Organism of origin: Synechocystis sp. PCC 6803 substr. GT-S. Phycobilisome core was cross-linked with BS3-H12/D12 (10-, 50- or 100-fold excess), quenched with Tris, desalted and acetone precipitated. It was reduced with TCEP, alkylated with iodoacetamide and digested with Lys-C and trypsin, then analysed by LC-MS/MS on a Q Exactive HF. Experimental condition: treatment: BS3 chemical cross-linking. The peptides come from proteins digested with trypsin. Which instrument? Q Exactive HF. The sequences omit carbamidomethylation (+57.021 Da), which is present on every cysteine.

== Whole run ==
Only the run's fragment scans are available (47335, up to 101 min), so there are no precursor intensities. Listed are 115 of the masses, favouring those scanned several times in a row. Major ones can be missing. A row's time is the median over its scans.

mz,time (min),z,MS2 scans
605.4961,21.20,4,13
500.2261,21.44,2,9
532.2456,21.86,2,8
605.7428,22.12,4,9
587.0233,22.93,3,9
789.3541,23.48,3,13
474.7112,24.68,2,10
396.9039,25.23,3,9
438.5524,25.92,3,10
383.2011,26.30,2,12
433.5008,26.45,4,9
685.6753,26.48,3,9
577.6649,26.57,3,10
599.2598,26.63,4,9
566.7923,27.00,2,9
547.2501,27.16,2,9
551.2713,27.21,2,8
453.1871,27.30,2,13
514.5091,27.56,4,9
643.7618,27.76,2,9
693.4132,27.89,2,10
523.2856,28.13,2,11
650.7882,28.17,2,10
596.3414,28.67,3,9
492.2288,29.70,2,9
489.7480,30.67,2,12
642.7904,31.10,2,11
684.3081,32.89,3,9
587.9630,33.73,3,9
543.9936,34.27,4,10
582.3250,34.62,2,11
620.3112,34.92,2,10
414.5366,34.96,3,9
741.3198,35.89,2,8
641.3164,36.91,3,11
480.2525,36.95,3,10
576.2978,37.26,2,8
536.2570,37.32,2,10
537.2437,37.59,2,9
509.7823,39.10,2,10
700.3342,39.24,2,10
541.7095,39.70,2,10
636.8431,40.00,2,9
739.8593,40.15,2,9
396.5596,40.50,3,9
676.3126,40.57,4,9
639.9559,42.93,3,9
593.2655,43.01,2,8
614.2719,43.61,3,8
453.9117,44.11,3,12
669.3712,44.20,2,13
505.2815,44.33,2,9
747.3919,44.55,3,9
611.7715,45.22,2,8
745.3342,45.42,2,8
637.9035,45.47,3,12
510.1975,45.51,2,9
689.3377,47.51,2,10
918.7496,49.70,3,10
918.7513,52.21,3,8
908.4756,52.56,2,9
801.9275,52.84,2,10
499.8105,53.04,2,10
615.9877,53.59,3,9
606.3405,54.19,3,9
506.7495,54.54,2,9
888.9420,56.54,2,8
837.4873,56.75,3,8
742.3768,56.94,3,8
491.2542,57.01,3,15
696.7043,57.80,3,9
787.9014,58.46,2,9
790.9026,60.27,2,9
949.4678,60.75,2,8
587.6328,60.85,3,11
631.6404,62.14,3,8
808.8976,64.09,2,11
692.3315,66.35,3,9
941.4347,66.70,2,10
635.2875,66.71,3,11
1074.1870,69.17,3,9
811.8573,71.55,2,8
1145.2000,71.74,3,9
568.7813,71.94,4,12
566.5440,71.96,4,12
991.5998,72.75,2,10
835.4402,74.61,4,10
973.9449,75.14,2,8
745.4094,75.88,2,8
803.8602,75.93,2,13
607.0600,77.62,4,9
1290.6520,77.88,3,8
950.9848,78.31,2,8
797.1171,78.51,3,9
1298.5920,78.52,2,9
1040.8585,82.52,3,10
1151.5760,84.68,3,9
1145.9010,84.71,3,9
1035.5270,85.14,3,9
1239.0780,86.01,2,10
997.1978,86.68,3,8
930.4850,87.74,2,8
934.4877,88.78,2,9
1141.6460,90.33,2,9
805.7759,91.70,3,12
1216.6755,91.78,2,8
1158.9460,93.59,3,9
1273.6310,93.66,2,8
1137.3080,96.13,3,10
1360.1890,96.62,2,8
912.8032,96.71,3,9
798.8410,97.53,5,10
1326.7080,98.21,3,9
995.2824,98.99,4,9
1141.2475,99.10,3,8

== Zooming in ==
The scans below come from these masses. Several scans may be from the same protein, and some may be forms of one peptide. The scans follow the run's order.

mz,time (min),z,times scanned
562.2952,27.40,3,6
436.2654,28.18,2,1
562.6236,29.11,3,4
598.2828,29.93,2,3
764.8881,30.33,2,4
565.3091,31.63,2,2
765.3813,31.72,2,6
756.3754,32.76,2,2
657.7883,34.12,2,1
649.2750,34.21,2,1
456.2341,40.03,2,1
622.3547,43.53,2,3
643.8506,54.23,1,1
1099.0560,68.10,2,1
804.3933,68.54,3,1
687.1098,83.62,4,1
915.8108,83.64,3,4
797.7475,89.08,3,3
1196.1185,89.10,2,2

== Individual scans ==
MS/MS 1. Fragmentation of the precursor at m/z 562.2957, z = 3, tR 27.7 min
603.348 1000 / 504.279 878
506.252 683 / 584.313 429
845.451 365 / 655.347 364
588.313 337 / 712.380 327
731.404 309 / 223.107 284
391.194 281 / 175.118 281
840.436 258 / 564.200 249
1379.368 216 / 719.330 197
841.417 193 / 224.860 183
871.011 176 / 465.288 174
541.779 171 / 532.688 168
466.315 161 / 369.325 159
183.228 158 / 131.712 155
Best candidate: RIAENAGQNGAVISER
Confidence: very strong, 99%
Fragment matches: y5 603.348 | y4 504.279 | b10(2+) 506.252 | b5 584.313 | y8 845.451 | b6 655.347 | b7 712.380 | y7 731.404 | y3 391.194 | y1 175.118 | b8 840.436 | b11(2+) 541.779

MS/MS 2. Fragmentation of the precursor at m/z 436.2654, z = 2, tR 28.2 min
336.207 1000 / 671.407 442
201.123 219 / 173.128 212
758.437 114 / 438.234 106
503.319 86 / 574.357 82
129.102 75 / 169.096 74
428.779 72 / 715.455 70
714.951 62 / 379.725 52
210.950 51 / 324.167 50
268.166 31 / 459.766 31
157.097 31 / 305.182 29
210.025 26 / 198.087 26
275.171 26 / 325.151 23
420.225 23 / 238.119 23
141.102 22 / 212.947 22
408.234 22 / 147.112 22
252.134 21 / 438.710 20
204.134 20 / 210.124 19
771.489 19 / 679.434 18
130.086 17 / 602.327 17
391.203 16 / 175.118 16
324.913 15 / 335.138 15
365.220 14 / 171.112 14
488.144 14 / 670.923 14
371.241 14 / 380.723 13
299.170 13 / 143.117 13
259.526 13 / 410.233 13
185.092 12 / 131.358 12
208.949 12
Best candidate: ISPAVVTGK
Confidence: very strong, 99%
Fragment matches: y7(2+) 336.207 | y7 671.407 | b2 201.123 | a2 173.128 | y8 758.437 | y5 503.319 | y6 574.357 | y1-H2O 129.102 | int. PA 169.096 | y8(2+) 379.725 | int. PAV 268.166 | int. SP-CO 157.097 | y3 305.182 | int. PA-CO 141.102 | y1 147.112 | y2 204.134 | y1-NH3 130.086 | int. AV 171.112 | int. AV-CO 143.117 | int. SP 185.092

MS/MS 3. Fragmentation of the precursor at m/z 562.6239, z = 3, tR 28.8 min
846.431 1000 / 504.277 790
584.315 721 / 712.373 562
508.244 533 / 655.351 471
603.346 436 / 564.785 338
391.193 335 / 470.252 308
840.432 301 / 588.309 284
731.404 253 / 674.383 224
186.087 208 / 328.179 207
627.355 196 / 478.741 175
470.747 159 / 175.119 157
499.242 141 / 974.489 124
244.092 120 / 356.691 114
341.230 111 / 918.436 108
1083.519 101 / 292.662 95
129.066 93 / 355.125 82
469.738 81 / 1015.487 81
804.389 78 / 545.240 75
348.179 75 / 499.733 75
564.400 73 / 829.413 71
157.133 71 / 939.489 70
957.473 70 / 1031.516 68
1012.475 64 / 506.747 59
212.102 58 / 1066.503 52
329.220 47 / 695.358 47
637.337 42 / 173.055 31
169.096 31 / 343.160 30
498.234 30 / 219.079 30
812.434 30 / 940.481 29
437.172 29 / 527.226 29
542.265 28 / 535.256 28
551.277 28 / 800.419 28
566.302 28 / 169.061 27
Compared with scan 1, this peptide measures about 0.98 Da heavier. Shared peaks include that scan's b6, b7, b8, y1, y3, y4, y5 and y7. Moved by the same mass, divided by the ion's charge: scan 1's b10(2+) to 506.747, b11(2+) to 542.265, y8 to 846.431.
Best candidate: RIAENAGQN[Deamidated]GAVISER
Confidence: very strong, 99%
Fragment matches: y8 846.431 | y4 504.277 | b5 584.315 | b7 712.373 | b6 655.351 | y5 603.346 | y3 391.193 | b8 840.432 | y7 731.404 | y6 674.383 | int. NA 186.087 | b6(2+) 328.179 | a6 627.355 | y9-H2O(2+) 478.741 | y1 175.119 | y9 974.489 | int. EN 244.092 | b7(2+) 356.691 | b3 341.230 | b11 1083.519 | b5(2+) 292.662 | int. AG 129.066 | b7-NH3(2+) 348.179 | y10 1031.516 | b10 1012.475 | b10(2+) 506.747 | b6-H2O 637.337 | int. N[Deamidated]G 173.055 | int. N[Deamidated]GAV 343.160 | b10-NH3(2+) 498.234 | a8 812.434 | b11(2+) 542.265 | b5-H2O 566.302

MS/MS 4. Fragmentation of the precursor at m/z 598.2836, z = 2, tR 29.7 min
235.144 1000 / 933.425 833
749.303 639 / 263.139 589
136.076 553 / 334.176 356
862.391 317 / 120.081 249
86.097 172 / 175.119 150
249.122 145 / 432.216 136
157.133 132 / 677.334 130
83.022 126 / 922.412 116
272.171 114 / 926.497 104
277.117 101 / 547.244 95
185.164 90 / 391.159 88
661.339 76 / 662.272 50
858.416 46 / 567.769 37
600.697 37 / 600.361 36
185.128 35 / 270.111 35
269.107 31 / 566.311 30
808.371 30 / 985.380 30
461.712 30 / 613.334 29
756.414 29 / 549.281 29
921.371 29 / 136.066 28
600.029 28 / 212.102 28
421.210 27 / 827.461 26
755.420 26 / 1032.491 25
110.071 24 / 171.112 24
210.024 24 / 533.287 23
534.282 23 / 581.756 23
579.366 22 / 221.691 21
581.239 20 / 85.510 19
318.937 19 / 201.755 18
Best candidate: YVAISDDAGER
Confidence: very strong, 99%
Fragment matches: a2 235.144 | y9 933.425 | y7 749.303 | b2 263.139 | Imm-Y 136.076 | b3 334.176 | y8 862.391 | Imm-L/I 86.097 | y1 175.119 | y4 432.216 | int. AI-CO 157.133 | y5 547.244 | y6 662.272 | int. AI 185.128 | y10 1032.491 | int. VA 171.112 | b5 534.282

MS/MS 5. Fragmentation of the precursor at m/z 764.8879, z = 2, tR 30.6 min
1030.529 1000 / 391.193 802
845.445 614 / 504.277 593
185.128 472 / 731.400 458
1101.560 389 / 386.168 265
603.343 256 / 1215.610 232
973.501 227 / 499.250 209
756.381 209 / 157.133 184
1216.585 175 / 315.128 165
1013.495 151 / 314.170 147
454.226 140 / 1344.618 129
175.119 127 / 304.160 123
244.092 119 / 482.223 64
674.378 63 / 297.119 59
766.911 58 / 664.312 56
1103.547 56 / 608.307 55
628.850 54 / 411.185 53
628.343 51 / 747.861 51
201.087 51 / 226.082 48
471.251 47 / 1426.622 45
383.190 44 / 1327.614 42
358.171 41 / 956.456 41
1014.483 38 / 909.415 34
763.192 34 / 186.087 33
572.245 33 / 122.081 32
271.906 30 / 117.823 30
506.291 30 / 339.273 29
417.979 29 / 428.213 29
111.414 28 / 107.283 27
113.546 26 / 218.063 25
Against scan 1, this peptide measures about 156.10 Da lighter. Shared peaks include scan 1's y1, y3, y4, y5, y7 and y8. Moved by the same mass: scan 1's b5 to 428.213 (b4 here), b6 to 499.250 (b5 here).
Best candidate: IAENAGQNGAVISER
Confidence: very strong, 99%
Fragment matches: y10 1030.529 | y3 391.193 | y8 845.445 | y4 504.277 | b2 185.128 | y7 731.400 | y11 1101.560 | int. AENA 386.168 | y5 603.343 | y12 1215.610 | y9 973.501 | b5 499.250 | precursor-NH3(2+) 756.381 | a2 157.133 | int. AEN 315.128 | y10-NH3 1013.495 | b3 314.170 | y1 175.119 | y2 304.160 | int. EN 244.092 | b5-NH3 482.223 | y6 674.378 | int. AEN-H2O 297.119 | y13-NH3(2+) 664.312 | y12(2+) 608.307 | b4-NH3 411.185 | int. AE 201.087 | int. EN-H2O 226.082 | a5 471.251 | y13-NH3 1327.614 | b10-NH3 909.415 | int. NA 186.087 | b4 428.213

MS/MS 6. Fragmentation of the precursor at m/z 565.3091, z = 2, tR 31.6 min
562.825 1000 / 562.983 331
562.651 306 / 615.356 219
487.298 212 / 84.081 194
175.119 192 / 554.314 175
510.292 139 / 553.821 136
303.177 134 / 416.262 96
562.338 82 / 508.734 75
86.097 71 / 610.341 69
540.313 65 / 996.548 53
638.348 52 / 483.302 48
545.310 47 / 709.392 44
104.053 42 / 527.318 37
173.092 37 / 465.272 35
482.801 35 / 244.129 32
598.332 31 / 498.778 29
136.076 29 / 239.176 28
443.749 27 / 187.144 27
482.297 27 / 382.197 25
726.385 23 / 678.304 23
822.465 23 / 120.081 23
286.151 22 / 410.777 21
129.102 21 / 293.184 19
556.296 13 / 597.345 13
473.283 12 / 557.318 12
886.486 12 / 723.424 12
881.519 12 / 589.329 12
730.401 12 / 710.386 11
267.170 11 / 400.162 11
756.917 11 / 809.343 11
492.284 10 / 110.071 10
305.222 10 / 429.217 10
Best candidate: TAAYIHALNR
Confidence: strong, 90%
Fragment matches: y1 175.119 | Imm-L/I 86.097 | y5 610.341 | b2 173.092 | b3 244.129 | Imm-Y 136.076 | y7(2+) 443.749 | y4 473.283 | y7 886.486 | y6 723.424 | Imm-H 110.071

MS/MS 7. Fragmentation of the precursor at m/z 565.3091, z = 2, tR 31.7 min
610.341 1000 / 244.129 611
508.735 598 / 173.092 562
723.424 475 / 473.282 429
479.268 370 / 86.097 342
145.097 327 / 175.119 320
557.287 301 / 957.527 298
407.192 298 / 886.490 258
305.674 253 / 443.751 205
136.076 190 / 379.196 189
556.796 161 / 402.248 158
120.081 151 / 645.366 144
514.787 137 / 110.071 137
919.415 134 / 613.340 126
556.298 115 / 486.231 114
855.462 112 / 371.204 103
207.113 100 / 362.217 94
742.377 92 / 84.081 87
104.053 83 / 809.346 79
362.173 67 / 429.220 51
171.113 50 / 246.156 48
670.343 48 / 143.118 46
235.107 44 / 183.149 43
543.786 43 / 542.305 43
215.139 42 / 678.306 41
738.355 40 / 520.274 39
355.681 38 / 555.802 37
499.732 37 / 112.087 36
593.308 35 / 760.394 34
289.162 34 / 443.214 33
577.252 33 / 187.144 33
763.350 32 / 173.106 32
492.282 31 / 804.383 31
Same precursor as scan 6 and at about the same time. The peaks in common include scan 6's b2, b3, y1, y4, y5, y6, y7 and y7(2+).
Best candidate: TAAYIHALNR
Confidence: very strong, 99%
Fragment matches: y5 610.341 | b3 244.129 | b2 173.092 | y6 723.424 | y4 473.282 | y8(2+) 479.268 | Imm-L/I 86.097 | a2 145.097 | y1 175.119 | y8 957.527 | b4 407.192 | y7 886.490 | y5(2+) 305.674 | y7(2+) 443.751 | Imm-Y 136.076 | a4 379.196 | precursor-NH3(2+) 556.796 | y3 402.248 | y9(2+) 514.787 | Imm-H 110.071 | precursor-H2O(2+) 556.298 | int. AY-CO 207.113 | y6(2+) 362.217 | int. AY 235.107 | b5 520.274 | b7-H2O(2+) 355.681 | Imm-R-NH3 112.087 | y2 289.162 | a5 492.282

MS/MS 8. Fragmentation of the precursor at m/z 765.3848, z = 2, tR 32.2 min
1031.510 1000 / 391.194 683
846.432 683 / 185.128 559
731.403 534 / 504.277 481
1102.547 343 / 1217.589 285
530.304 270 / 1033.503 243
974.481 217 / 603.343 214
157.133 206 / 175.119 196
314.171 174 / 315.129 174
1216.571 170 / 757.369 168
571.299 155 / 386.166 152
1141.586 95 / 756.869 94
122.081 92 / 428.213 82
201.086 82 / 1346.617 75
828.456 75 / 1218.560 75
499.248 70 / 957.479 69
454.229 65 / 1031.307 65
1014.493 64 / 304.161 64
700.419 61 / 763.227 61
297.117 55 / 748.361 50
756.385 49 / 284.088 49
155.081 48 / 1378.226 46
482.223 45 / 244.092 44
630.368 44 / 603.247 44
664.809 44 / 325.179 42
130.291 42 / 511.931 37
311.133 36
Compared with scan 5, this peptide measures about 0.99 Da heavier. Recurring here: that scan's b4, b5, y1, y2, y3, y4, y5 and y7. Shifted by that mass: that scan's y8 to 846.432, y9 to 974.481, y10 to 1031.510, y11 to 1102.547.
Best candidate: IAENAGQN[Deamidated]GAVISER
Confidence: very strong, 99%
Fragment matches: y10 1031.510 | y3 391.194 | y8 846.432 | b2 185.128 | y7 731.403 | y4 504.277 | y11 1102.547 | y9 974.481 | y5 603.343 | a2 157.133 | y1 175.119 | b3 314.171 | int. AEN 315.129 | precursor-NH3(2+)+i 757.369 | int. AENA 386.166 | precursor-NH3(2+) 756.869 | b4 428.213 | int. AE 201.086 | b5 499.248 | y10-NH3 1014.493 | y2 304.161 | int. AEN-H2O 297.117 | b5-NH3 482.223 | int. EN 244.092 | y13-NH3(2+) 664.809

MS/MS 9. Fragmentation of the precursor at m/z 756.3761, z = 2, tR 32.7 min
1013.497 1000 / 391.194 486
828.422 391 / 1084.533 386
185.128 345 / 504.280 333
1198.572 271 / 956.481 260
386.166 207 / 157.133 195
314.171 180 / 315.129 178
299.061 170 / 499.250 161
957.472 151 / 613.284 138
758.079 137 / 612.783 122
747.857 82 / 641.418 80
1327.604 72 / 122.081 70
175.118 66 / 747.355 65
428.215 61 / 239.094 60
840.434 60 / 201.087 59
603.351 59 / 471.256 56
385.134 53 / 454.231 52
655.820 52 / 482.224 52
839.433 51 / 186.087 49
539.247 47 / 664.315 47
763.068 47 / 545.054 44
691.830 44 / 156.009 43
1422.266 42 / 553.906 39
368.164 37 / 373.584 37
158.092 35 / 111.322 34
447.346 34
Relative to scan 5, the neutral mass is about 17.02 Da lighter. Shared peaks include that scan's b2, b3, b4, b5, y1, y3, y4 and y5. Shifted by that mass: scan 5's y8 to 828.422, y9 to 956.481, y10 to 1013.497, y11 to 1084.533, y12 to 1198.572.
Best candidate: IAENAGQN[Ammonia-loss]GAVISER
Confidence: moderate, 70%
Not ruled out: other [very weak, 30%]
Fragment matches: y10 1013.497 | y3 391.194 | y8 828.422 | y11 1084.533 | b2 185.128 | y4 504.280 | y12 1198.572 | y9 956.481 | int. AENA 386.166 | a2 157.133 | b3 314.171 | int. AEN 315.129 | b5 499.250 | precursor-NH3(2+) 747.857 | y13 1327.604 | y1 175.118 | b4 428.215 | int. AE 201.087 | y5 603.351 | a5 471.256 | b5-NH3 482.224 | int. NA 186.087 | b6-NH3 539.247 | y13(2+) 664.315 | y1-NH3 158.092

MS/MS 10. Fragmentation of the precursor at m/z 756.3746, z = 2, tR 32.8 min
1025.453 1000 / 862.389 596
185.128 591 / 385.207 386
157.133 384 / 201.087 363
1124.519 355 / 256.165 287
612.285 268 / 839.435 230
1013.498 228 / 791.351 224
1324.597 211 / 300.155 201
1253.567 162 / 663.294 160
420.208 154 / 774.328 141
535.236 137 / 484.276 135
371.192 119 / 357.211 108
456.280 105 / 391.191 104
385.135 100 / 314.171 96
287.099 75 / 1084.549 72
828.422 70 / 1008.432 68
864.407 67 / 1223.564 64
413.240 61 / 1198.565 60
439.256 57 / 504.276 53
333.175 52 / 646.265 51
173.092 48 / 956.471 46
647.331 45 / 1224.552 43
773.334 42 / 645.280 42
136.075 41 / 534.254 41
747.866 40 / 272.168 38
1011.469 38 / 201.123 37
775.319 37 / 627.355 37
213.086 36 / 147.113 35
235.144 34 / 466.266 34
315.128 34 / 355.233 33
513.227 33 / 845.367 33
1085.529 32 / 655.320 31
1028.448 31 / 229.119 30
Compared with scan 5, this peptide measures about 17.03 Da lighter. Shared peaks include scan 5's b2, b3, y3 and y4. Shifted by that mass: scan 5's y8 to 828.422, y9 to 956.471, y10 to 1013.498, y11 to 1084.549, y12 to 1198.565.
Best candidate: IAENAGQN[Ammonia-loss]GAVISER
Confidence: moderate, 65%
Not ruled out: IAENAGQ[Ammonia-loss]NGAVISER [very weak, 5%]; other [very weak, 30%]
The fragments leave the site open.
Fragment matches, taking the likeliest candidate: b2 185.128 | a2 157.133 | y10 1013.498 | y3 391.191 | b3 314.171 | y11 1084.549 | y8 828.422 | y12 1198.565 | y4 504.276 | y9 956.471 | y11-NH3(2+) 534.254 | precursor-NH3(2+) 747.866 | int. AEN 315.128 | y13-H2O(2+) 655.320

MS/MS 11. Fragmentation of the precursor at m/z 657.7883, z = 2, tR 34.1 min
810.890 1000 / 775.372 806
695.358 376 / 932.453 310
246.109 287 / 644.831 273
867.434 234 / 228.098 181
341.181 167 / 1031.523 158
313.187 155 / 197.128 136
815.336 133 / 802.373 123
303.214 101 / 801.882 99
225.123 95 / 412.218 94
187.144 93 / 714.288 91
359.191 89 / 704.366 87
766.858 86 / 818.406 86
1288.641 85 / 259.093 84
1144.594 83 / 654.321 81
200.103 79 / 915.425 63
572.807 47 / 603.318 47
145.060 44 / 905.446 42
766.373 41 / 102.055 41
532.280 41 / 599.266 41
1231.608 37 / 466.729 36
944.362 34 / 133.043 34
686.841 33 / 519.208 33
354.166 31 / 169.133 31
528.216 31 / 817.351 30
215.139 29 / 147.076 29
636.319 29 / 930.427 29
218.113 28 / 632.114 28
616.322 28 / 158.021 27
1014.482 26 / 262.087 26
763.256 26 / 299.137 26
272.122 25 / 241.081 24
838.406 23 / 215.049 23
Best candidate: QIEETDSSYDK
Confidence: strong, 90%
Fragment matches: y7 815.336 | b2-NH3 225.123 | y6 714.288 | Imm-E 102.055 | y5 599.266 | b3-NH3 354.166 | y9-H2O(2+) 528.216

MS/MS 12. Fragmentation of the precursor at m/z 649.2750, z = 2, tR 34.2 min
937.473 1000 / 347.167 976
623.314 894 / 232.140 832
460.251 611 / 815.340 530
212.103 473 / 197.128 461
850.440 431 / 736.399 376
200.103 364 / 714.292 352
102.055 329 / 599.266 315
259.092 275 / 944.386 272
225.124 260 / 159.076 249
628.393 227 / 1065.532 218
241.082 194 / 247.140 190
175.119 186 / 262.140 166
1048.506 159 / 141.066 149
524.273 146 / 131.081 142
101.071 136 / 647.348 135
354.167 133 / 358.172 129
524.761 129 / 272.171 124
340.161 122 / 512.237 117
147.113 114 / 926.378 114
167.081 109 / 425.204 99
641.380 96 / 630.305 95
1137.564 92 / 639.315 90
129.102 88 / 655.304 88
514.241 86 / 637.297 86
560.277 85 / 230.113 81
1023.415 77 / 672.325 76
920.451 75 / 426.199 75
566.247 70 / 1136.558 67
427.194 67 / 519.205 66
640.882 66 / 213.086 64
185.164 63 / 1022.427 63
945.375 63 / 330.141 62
Relative to scan 11, this peptide measures about 17.03 Da lighter. Shared peaks include scan 11's y5, y6 and y7.
Best candidate: [Gln->pyro-Glu]-QIEETDSSYDK
Confidence: very strong, 99%
Fragment matches: y7 815.340 | a2 197.128 | y6 714.292 | Imm-E 102.055 | y5 599.266 | y8 944.386 | b2 225.124 | y2 262.140 | Imm-Q 101.071 | b3 354.167 | y4 512.237 | y1 147.113 | y8-H2O 926.378 | y3 425.204 | y1-H2O 129.102 | b5-H2O 566.247

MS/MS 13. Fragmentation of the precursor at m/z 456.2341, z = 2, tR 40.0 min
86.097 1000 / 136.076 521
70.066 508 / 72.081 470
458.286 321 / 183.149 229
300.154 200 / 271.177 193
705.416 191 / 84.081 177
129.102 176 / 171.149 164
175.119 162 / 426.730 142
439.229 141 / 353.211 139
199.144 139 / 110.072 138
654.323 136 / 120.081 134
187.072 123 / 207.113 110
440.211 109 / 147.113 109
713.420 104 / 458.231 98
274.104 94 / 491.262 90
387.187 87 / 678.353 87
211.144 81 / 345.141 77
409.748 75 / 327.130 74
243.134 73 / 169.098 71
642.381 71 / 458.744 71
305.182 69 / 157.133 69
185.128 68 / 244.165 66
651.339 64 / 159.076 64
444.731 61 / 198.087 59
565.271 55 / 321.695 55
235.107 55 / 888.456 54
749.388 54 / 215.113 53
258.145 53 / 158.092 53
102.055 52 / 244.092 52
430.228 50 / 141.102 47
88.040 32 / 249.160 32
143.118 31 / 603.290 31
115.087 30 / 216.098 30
Best candidate: SGLYWSAK
Confidence: very strong, 99%
Fragment matches: Imm-L/I 86.097 | Imm-Y 136.076 | Imm-K-NH3 84.081 | y1-H2O 129.102 | y5 654.323 | y1 147.113 | y4 491.262 | y3 305.182 | b3 258.145

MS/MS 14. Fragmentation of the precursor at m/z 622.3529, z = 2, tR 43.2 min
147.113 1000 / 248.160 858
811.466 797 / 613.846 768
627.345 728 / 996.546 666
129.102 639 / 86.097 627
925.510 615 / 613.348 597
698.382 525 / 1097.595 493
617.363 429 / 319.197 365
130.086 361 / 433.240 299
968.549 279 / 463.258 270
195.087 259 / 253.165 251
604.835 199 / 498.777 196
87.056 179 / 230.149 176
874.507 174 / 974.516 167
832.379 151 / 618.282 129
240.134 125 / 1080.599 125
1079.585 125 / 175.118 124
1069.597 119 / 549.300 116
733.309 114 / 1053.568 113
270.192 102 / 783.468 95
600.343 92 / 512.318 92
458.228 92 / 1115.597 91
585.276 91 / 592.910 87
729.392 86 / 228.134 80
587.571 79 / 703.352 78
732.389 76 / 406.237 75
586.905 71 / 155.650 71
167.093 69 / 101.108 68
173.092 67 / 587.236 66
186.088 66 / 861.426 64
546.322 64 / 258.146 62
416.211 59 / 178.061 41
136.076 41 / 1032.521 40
Best candidate: LRIEDALNATK
Confidence: weak, 50%
Not ruled out: LRLEDAINATK [weak, 50%]
These differ only by I and L, which have the same mass.
Fragment matches, taking the likeliest candidate: y1 147.113 | y2 248.160 | b7 811.466 | precursor-NH3(2+) 613.846 | b5 627.345 | b9 996.546 | y1-H2O 129.102 | Imm-L/I 86.097 | b8 925.510 | precursor-H2O(2+) 613.348 | b6 698.382 | b10 1097.595 | y6 617.363 | y3 319.197 | y1-NH3 130.086 | y4 433.240 | a9 968.549 | b8(2+) 463.258 | b2-NH3 253.165 | b9(2+) 498.777 | Imm-N 87.056 | y2-H2O 230.149 | y9 974.516 | b10-H2O 1079.585 | a10 1069.597 | b10(2+) 549.300 | b2 270.192 | a7 783.468 | b4 512.318 | int. LN 228.134 | y7 732.389 | b7(2+) 406.237 | Imm-K 101.108 | int. AT 173.092 | int. NA 186.088 | y8 861.426 | y5 546.322 | y4-NH3 416.211

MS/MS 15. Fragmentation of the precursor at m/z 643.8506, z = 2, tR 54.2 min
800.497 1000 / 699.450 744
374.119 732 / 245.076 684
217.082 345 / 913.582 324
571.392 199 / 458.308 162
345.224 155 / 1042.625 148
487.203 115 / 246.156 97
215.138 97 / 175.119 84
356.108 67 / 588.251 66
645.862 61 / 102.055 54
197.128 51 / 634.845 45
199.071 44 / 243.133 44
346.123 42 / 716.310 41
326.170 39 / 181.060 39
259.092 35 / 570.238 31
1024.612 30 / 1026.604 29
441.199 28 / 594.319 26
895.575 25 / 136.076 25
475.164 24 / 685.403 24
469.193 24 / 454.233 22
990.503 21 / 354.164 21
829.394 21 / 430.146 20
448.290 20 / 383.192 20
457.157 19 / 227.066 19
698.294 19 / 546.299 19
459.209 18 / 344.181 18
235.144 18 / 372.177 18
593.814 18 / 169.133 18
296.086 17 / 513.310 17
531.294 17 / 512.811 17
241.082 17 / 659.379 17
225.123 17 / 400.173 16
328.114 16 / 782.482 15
Best candidate: DEELTGALIVAR
Confidence: very strong, 99%
Fragment matches: y8 800.497 | y7 699.450 | b3 374.119 | b2 245.076 | a2 217.082 | y9 913.582 | y5 571.392 | y4 458.308 | y3 345.224 | y10 1042.625 | b4 487.203 | y2 246.156 | int. LT 215.138 | y1 175.119 | b3-H2O 356.108 | b5 588.251 | Imm-E 102.055 | int. LT-H2O 197.128 | precursor-H2O(2+) 634.845 | int. EL 243.133 | a3 346.123 | b7 716.310 | int. ELT-H2O 326.170 | int. EE 259.092 | b5-H2O 570.238 | y10-H2O 1024.612 | y9-H2O 895.575 | b4-H2O 469.193 | int. EEL-H2O 354.164 | b8 829.394 | y9-H2O(2+) 448.290 | b2-H2O 227.066 | b7-H2O 698.294 | a4 459.209 | int. ELT 344.181 | int. EEL 372.177 | y10-H2O(2+)+i 513.310 | y10-H2O(2+) 512.811 | int. EE-H2O 241.082 | int. EL-H2O 225.123 | y8-H2O 782.482

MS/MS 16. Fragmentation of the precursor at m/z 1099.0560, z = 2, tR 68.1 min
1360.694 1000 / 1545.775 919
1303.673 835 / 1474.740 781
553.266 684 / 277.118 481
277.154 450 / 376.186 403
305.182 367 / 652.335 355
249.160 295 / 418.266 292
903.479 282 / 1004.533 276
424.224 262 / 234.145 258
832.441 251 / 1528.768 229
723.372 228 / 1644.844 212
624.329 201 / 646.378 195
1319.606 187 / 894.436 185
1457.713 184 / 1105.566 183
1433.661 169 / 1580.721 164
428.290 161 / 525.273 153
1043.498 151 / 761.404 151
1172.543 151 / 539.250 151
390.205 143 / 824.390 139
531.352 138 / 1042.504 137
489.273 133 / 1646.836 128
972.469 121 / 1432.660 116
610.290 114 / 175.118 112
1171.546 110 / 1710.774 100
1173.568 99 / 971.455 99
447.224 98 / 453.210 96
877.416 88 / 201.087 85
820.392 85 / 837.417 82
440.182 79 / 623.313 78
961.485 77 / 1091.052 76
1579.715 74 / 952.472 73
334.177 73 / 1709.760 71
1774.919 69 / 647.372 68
Best candidate: YIFEVANGPTTTAADDILASK
Confidence: very strong, 99%
Fragment matches: y14 1360.694 | y16 1545.775 | y13 1303.673 | y15 1474.740 | b4 553.266 | int. FE 277.118 | b2 277.154 | int. FEV 376.186 | y3 305.182 | b5 652.335 | a2 249.160 | y4 418.266 | y9 903.479 | y10 1004.533 | b3 424.224 | y2 234.145 | y8 832.441 | b6 723.372 | y17 1644.844 | y6 646.378 | b8 894.436 | y15-NH3 1457.713 | y11 1105.566 | a4 525.273 | y7 761.404 | int. IFE 390.205 | y5 531.352 | int. IFEV 489.273 | int. FEVA 447.224 | b8-NH3 877.416 | b7-NH3 820.392 | b7 837.417 | y19-NH3(2+) 952.472

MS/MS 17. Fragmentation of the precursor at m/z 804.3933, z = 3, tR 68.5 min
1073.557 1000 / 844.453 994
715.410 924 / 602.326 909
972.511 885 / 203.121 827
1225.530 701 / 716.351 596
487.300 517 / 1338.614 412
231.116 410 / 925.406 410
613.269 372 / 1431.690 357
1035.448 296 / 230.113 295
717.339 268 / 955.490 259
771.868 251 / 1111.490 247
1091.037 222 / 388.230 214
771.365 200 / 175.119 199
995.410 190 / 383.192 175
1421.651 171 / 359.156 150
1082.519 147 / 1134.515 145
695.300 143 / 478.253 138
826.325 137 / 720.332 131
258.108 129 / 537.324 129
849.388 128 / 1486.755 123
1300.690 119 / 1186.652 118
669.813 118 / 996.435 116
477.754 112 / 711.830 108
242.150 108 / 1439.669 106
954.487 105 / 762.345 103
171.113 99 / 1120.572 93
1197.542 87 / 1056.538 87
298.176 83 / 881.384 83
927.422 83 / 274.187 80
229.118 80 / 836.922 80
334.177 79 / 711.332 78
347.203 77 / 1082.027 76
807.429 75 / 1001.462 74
Best candidate: MVEEAEHVWNITQELDVNVR
Confidence: very strong, 99%
Fragment matches: y9 1073.557 | y7 844.453 | y6 715.410 | y5 602.326 | y8 972.511 | a2 203.121 | b10 1225.530 | y4 487.300 | b11 1338.614 | b2 231.116 | b8 925.406 | b10(2+) 613.269 | int. TQ 230.113 | y8-NH3 955.490 | b9 1111.490 | y18(2+) 1091.037 | y3 388.230 | y1 175.119 | b12-H2O 1421.651 | int. TQE 359.156 | y18-NH3(2+) 1082.519 | b12(2+) 720.332 | int. QE 258.108 | y12 1486.755 | y11 1300.690 | y10 1186.652 | b11(2+) 669.813 | y8-H2O(2+) 477.754 | b12-NH3(2+) 711.830 | b12 1439.669 | a10 1197.542 | y9-NH3 1056.538 | y2 274.187 | int. VE 229.118 | b12-H2O(2+) 711.332 | y18-H2O(2+) 1082.027

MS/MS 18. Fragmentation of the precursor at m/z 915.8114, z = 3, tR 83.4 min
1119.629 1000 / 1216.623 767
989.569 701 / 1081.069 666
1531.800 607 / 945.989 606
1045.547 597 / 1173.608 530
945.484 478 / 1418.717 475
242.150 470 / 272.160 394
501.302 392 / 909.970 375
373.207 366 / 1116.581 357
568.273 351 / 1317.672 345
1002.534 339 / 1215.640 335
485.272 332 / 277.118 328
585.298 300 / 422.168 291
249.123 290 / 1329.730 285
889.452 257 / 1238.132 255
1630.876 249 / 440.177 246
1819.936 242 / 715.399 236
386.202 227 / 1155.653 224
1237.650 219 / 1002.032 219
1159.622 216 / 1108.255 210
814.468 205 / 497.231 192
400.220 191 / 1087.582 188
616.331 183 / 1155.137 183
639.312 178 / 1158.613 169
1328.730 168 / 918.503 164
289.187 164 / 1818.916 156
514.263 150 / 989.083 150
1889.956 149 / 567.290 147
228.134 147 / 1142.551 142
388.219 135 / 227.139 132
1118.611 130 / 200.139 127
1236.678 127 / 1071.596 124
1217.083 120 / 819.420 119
Best candidate: SALQNAASIAGMVLTTECIVVDKPEK
Confidence: very strong, 99%
Fragment matches: y10 1216.623 | y20(2+) 1081.069 | y13 1531.800 | y17(2+)+i 945.989 | y19(2+) 1045.547 | y22(2+) 1173.608 | y17(2+) 945.484 | y12 1418.717 | y4-H2O(2+) 242.150 | b3 272.160 | y4 501.302 | y16(2+) 909.970 | y3 373.207 | y21(2+) 1116.581 | b6-NH3 568.273 | y11 1317.672 | y18(2+)+i 1002.534 | b6 585.298 | y14 1630.876 | y6 715.399 | y23(2+) 1237.650 | y18(2+) 1002.032 | y7 814.468 | b5-NH3 497.231 | b4 400.220 | y9 1087.582 | y5 616.331 | b7-NH3 639.312 | y16 1818.916 | b5 514.263 | y17 1889.956 | b6-H2O 567.290

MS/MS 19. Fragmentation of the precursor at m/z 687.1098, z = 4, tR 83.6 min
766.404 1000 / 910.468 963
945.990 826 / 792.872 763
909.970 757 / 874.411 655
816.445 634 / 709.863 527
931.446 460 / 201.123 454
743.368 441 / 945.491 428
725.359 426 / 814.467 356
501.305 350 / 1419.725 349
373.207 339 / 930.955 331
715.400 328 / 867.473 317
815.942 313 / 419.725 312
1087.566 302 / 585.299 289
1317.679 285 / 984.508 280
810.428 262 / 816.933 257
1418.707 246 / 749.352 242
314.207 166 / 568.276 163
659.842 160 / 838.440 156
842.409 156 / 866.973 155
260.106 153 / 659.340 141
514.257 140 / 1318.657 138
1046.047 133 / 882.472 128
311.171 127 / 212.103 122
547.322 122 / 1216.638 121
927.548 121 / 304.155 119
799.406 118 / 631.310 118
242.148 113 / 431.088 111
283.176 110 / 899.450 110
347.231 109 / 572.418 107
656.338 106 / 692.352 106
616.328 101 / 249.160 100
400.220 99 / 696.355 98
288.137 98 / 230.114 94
The same neutral mass as scan 18, at another charge and at about the same time. Recurring here: that scan's y6, y7, y9, y10, y11, y12, y16(2+) and y17(2+).
Best candidate: SALQNAASIAGMVLTTECIVVDKPEK
Confidence: very strong, 99%
Fragment matches: y13(2+) 766.404 | b10-NH3 910.468 | y17(2+)+i 945.990 | y16(2+) 909.970 | y12(2+) 709.863 | int. SI 201.123 | b8 743.368 | y17(2+) 945.491 | b8-H2O 725.359 | y7 814.467 | y4 501.305 | y3 373.207 | y6 715.400 | y14(2+) 815.942 | y9 1087.566 | b6 585.299 | y11 1317.679 | b11 984.508 | y12 1418.707 | int. VLT 314.207 | b6-NH3 568.276 | y11(2+)+i 659.842 | b9-H2O 838.440 | int. AGM 260.106 | y11(2+) 659.340 | b5 514.257 | int. AAS-H2O 212.103 | y10 1216.638 | y8 927.548 | y4-H2O(2+) 242.148 | b7 656.338 | y5 616.328 | b4 400.220 | int. GMV 288.137 | int. AAS 230.114

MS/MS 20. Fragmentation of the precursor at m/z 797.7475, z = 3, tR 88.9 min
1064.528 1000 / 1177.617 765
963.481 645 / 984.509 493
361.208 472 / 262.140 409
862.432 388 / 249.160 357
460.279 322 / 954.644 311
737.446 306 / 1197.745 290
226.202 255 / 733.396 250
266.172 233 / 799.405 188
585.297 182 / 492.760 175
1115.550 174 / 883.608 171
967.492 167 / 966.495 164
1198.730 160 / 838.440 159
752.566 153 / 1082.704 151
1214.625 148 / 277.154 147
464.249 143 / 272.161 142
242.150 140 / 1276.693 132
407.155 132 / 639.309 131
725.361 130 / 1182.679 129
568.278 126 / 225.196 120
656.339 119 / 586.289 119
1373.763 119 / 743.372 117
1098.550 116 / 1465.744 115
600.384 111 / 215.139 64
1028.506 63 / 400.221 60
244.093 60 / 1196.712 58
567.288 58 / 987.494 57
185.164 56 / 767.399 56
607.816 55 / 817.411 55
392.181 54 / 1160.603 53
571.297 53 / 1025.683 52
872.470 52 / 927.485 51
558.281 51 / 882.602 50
Relative to scan 19, the neutral mass is about 354.19 Da lighter. The peaks in common include scan 19's b4, b6, b7, b8 and b11. Moved by the same mass: that scan's y5 to 262.140 (y2 here), y6 to 361.208 (y3 here), y7 to 460.279 (y4 here), y10 to 862.432 (y7 here), y11 to 963.481 (y8 here).
Best candidate: SALQNAASIAGMVLTTECIVVDK
Confidence: very strong, 99%
Fragment matches: y9 1064.528 | y10 1177.617 | y8 963.481 | b11 984.509 | y3 361.208 | y2 262.140 | y7 862.432 | y4 460.279 | y6 733.396 | b6 585.297 | b12 1115.550 | b11-NH3 967.492 | b11-H2O 966.495 | b9-H2O 838.440 | b13 1214.625 | b3 272.161 | int. LQ 242.150 | y11 1276.693 | b7-NH3 639.309 | b8-H2O 725.361 | b6-NH3 568.278 | b7 656.339 | b8 743.372 | int. LT 215.139 | b4 400.221 | b6-H2O 567.288 | y19-H2O(2+) 987.494 | y10-NH3 1160.603 | b10 927.485

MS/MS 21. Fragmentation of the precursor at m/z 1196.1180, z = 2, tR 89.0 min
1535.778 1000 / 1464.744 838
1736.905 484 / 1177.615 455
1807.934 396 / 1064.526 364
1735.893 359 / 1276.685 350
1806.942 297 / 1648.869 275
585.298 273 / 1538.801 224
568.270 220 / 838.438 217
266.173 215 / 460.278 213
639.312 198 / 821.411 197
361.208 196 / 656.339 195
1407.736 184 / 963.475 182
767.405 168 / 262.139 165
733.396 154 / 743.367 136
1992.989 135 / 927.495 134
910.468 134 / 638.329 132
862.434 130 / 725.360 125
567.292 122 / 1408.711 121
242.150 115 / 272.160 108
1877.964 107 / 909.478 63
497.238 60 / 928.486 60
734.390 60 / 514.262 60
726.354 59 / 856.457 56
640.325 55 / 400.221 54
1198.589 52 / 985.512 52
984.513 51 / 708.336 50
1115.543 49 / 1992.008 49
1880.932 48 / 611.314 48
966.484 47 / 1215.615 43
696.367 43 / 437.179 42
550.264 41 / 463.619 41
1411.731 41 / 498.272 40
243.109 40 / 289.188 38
Same neutral mass as scan 20, in a different charge state and at about the same time. Shared peaks include that scan's y3, y4, y6, y7, y8, y9, y10 and y11.
Best candidate: SALQNAASIAGMVLTTECIVVDK
Confidence: very strong, 99%
Fragment matches: y14 1535.778 | y13 1464.744 | y16+i 1736.905 | y10 1177.615 | y17+i 1807.934 | y9 1064.526 | y16 1735.893 | y11 1276.685 | y17 1806.942 | y15 1648.869 | b6 585.298 | b6-NH3 568.270 | b9-H2O 838.438 | y4 460.278 | b7-NH3 639.312 | y3 361.208 | b7 656.339 | y12 1407.736 | y8 963.475 | y2 262.139 | y6 733.396 | b8 743.367 | b10 927.495 | b10-NH3 910.468 | b7-H2O 638.329 | y7 862.434 | b8-H2O 725.360 | b6-H2O 567.292 | int. LQ 242.150 | b3 272.160 | y18 1877.964 | b10-H2O 909.478 | b5-NH3 497.238 | b5 514.262 | b8-NH3 726.354 | b9 856.457 | b4 400.221 | b11+i 985.512 | b11 984.513 | b12 1115.543 | y19 1992.008 | b15-NH3 1411.731 | int. QN 243.109

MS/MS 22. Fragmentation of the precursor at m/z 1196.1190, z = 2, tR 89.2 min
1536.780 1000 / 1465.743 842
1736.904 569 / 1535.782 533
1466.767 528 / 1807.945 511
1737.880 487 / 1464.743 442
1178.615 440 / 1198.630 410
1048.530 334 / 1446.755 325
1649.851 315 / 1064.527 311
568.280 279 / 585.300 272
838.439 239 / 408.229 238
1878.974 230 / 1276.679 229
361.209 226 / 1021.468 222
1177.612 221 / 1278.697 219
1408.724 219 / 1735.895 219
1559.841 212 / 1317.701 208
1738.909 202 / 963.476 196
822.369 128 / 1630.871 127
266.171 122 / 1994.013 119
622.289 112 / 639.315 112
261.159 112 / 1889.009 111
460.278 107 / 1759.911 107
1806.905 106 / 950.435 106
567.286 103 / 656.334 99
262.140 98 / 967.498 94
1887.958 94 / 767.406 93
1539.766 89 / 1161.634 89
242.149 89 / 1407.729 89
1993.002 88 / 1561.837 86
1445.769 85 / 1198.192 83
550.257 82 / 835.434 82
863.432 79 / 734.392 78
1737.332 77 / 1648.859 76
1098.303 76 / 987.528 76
Same precursor as scan 21 and at about the same time. Shared peaks include that scan's y9, y10, y11, y12, y13, y14, y15 and y16.
Best candidate: SALQNAASIAGMVLTTECIVVDK
Confidence: very strong, 99%
Fragment matches: y14 1535.782 | y13 1464.743 | y9 1064.527 | b6-NH3 568.280 | b6 585.300 | b9-H2O 838.439 | y11 1276.679 | y3 361.209 | y10 1177.612 | y16 1735.895 | y8 963.476 | y15-H2O 1630.871 | b7-NH3 639.315 | y4 460.278 | b6-H2O 567.286 | b7 656.334 | y2 262.140 | int. IAG 242.149 | y12 1407.729 | y15 1648.859

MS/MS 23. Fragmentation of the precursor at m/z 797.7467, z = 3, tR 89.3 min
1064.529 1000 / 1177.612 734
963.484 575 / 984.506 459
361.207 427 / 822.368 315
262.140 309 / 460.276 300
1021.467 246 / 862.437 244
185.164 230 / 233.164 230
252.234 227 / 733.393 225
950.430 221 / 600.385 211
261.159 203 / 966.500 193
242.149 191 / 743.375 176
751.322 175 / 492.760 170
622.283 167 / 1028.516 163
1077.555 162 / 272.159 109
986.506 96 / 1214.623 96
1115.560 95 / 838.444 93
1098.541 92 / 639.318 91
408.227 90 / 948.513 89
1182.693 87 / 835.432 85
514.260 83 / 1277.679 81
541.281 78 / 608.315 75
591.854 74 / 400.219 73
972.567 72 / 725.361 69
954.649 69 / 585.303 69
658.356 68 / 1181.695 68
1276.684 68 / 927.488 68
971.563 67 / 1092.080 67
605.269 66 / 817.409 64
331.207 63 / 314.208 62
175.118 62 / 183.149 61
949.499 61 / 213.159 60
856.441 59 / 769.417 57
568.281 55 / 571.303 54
Same precursor as scan 20 and at about the same time. The peaks in common include that scan's y3, y4, y6, y7, y8, y9, y10 and y11.
Best candidate: SALQNAASIAGMVLTTECIVVDK
Confidence: very strong, 99%
Fragment matches: y9 1064.529 | y10 1177.612 | y8 963.484 | b11 984.506 | y3 361.207 | y2 262.140 | y4 460.276 | y7 862.437 | int. VL-CO 185.164 | y6 733.393 | b11-H2O 966.500 | int. LQ 242.149 | b8 743.375 | b3 272.159 | b13 1214.623 | b12 1115.560 | b9-H2O 838.444 | b12-NH3 1098.541 | b7-NH3 639.318 | b5 514.260 | y11+i 1277.679 | b4 400.219 | b8-H2O 725.361 | b6 585.303 | y11 1276.684 | b10 927.488 | int. VLT 314.208 | int. VL 213.159 | b9 856.441 | b6-NH3 568.281

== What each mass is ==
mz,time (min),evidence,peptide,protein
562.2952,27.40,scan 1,RIAENAGQNGAVISER,groEL1
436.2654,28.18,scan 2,ISPAVVTGK,gdhA
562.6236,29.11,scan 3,RIAENAGQN[Deamidated]GAVISER,groEL1
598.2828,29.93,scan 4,YVAISDDAGER,gdhA
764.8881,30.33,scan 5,IAENAGQNGAVISER,groEL1
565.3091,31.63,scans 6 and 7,TAAYIHALNR,gdhA
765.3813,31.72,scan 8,IAENAGQN[Deamidated]GAVISER,groEL1
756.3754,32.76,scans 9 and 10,IAENAGQN[Ammonia-loss]GAVISER (uncertain),"groEL1, if the peptide is right"
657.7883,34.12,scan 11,QIEETDSSYDK,groEL1
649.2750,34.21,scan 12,[Gln->pyro-Glu]-QIEETDSSYDK,groEL1
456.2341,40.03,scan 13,SGLYWSAK,gdhA
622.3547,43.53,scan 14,LRIEDALNATK (I or L uncertain),groEL1 (or a close relative)
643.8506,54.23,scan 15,DEELTGALIVAR,groEL1
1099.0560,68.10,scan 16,YIFEVANGPTTTAADDILASK,gdhA
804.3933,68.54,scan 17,MVEEAEHVWNITQELDVNVR,gdhA
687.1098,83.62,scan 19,SALQNAASIAGMVLTTECIVVDKPEK,groEL1
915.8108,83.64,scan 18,SALQNAASIAGMVLTTECIVVDKPEK,groEL1
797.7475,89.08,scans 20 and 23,SALQNAASIAGMVLTTECIVVDK,groEL1
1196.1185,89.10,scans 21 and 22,SALQNAASIAGMVLTTECIVVDK,groEL1

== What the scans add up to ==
- Scans 1, 3, 5, 8, 11, 12, 14, 15, 18, 19, 20, 21, 22 and 23: 7 peptides of Chaperonin GroEL 1 (groEL1, Q05972). These scans cover residues 350-360, 392-402, 434-445, 453-468 and 502-527 of its 541 residues. 1 of the peptides could also come from a close relative. Scans 9 and 10 may belong here too.
- Scans 2, 4, 6, 7, 13, 16 and 17: 6 peptides of NADP-specific glutamate dehydrogenase (gdhA, P54386). These scans cover residues 19-29, 166-174, 318-338, 365-372 and 382-411 of its 428 residues.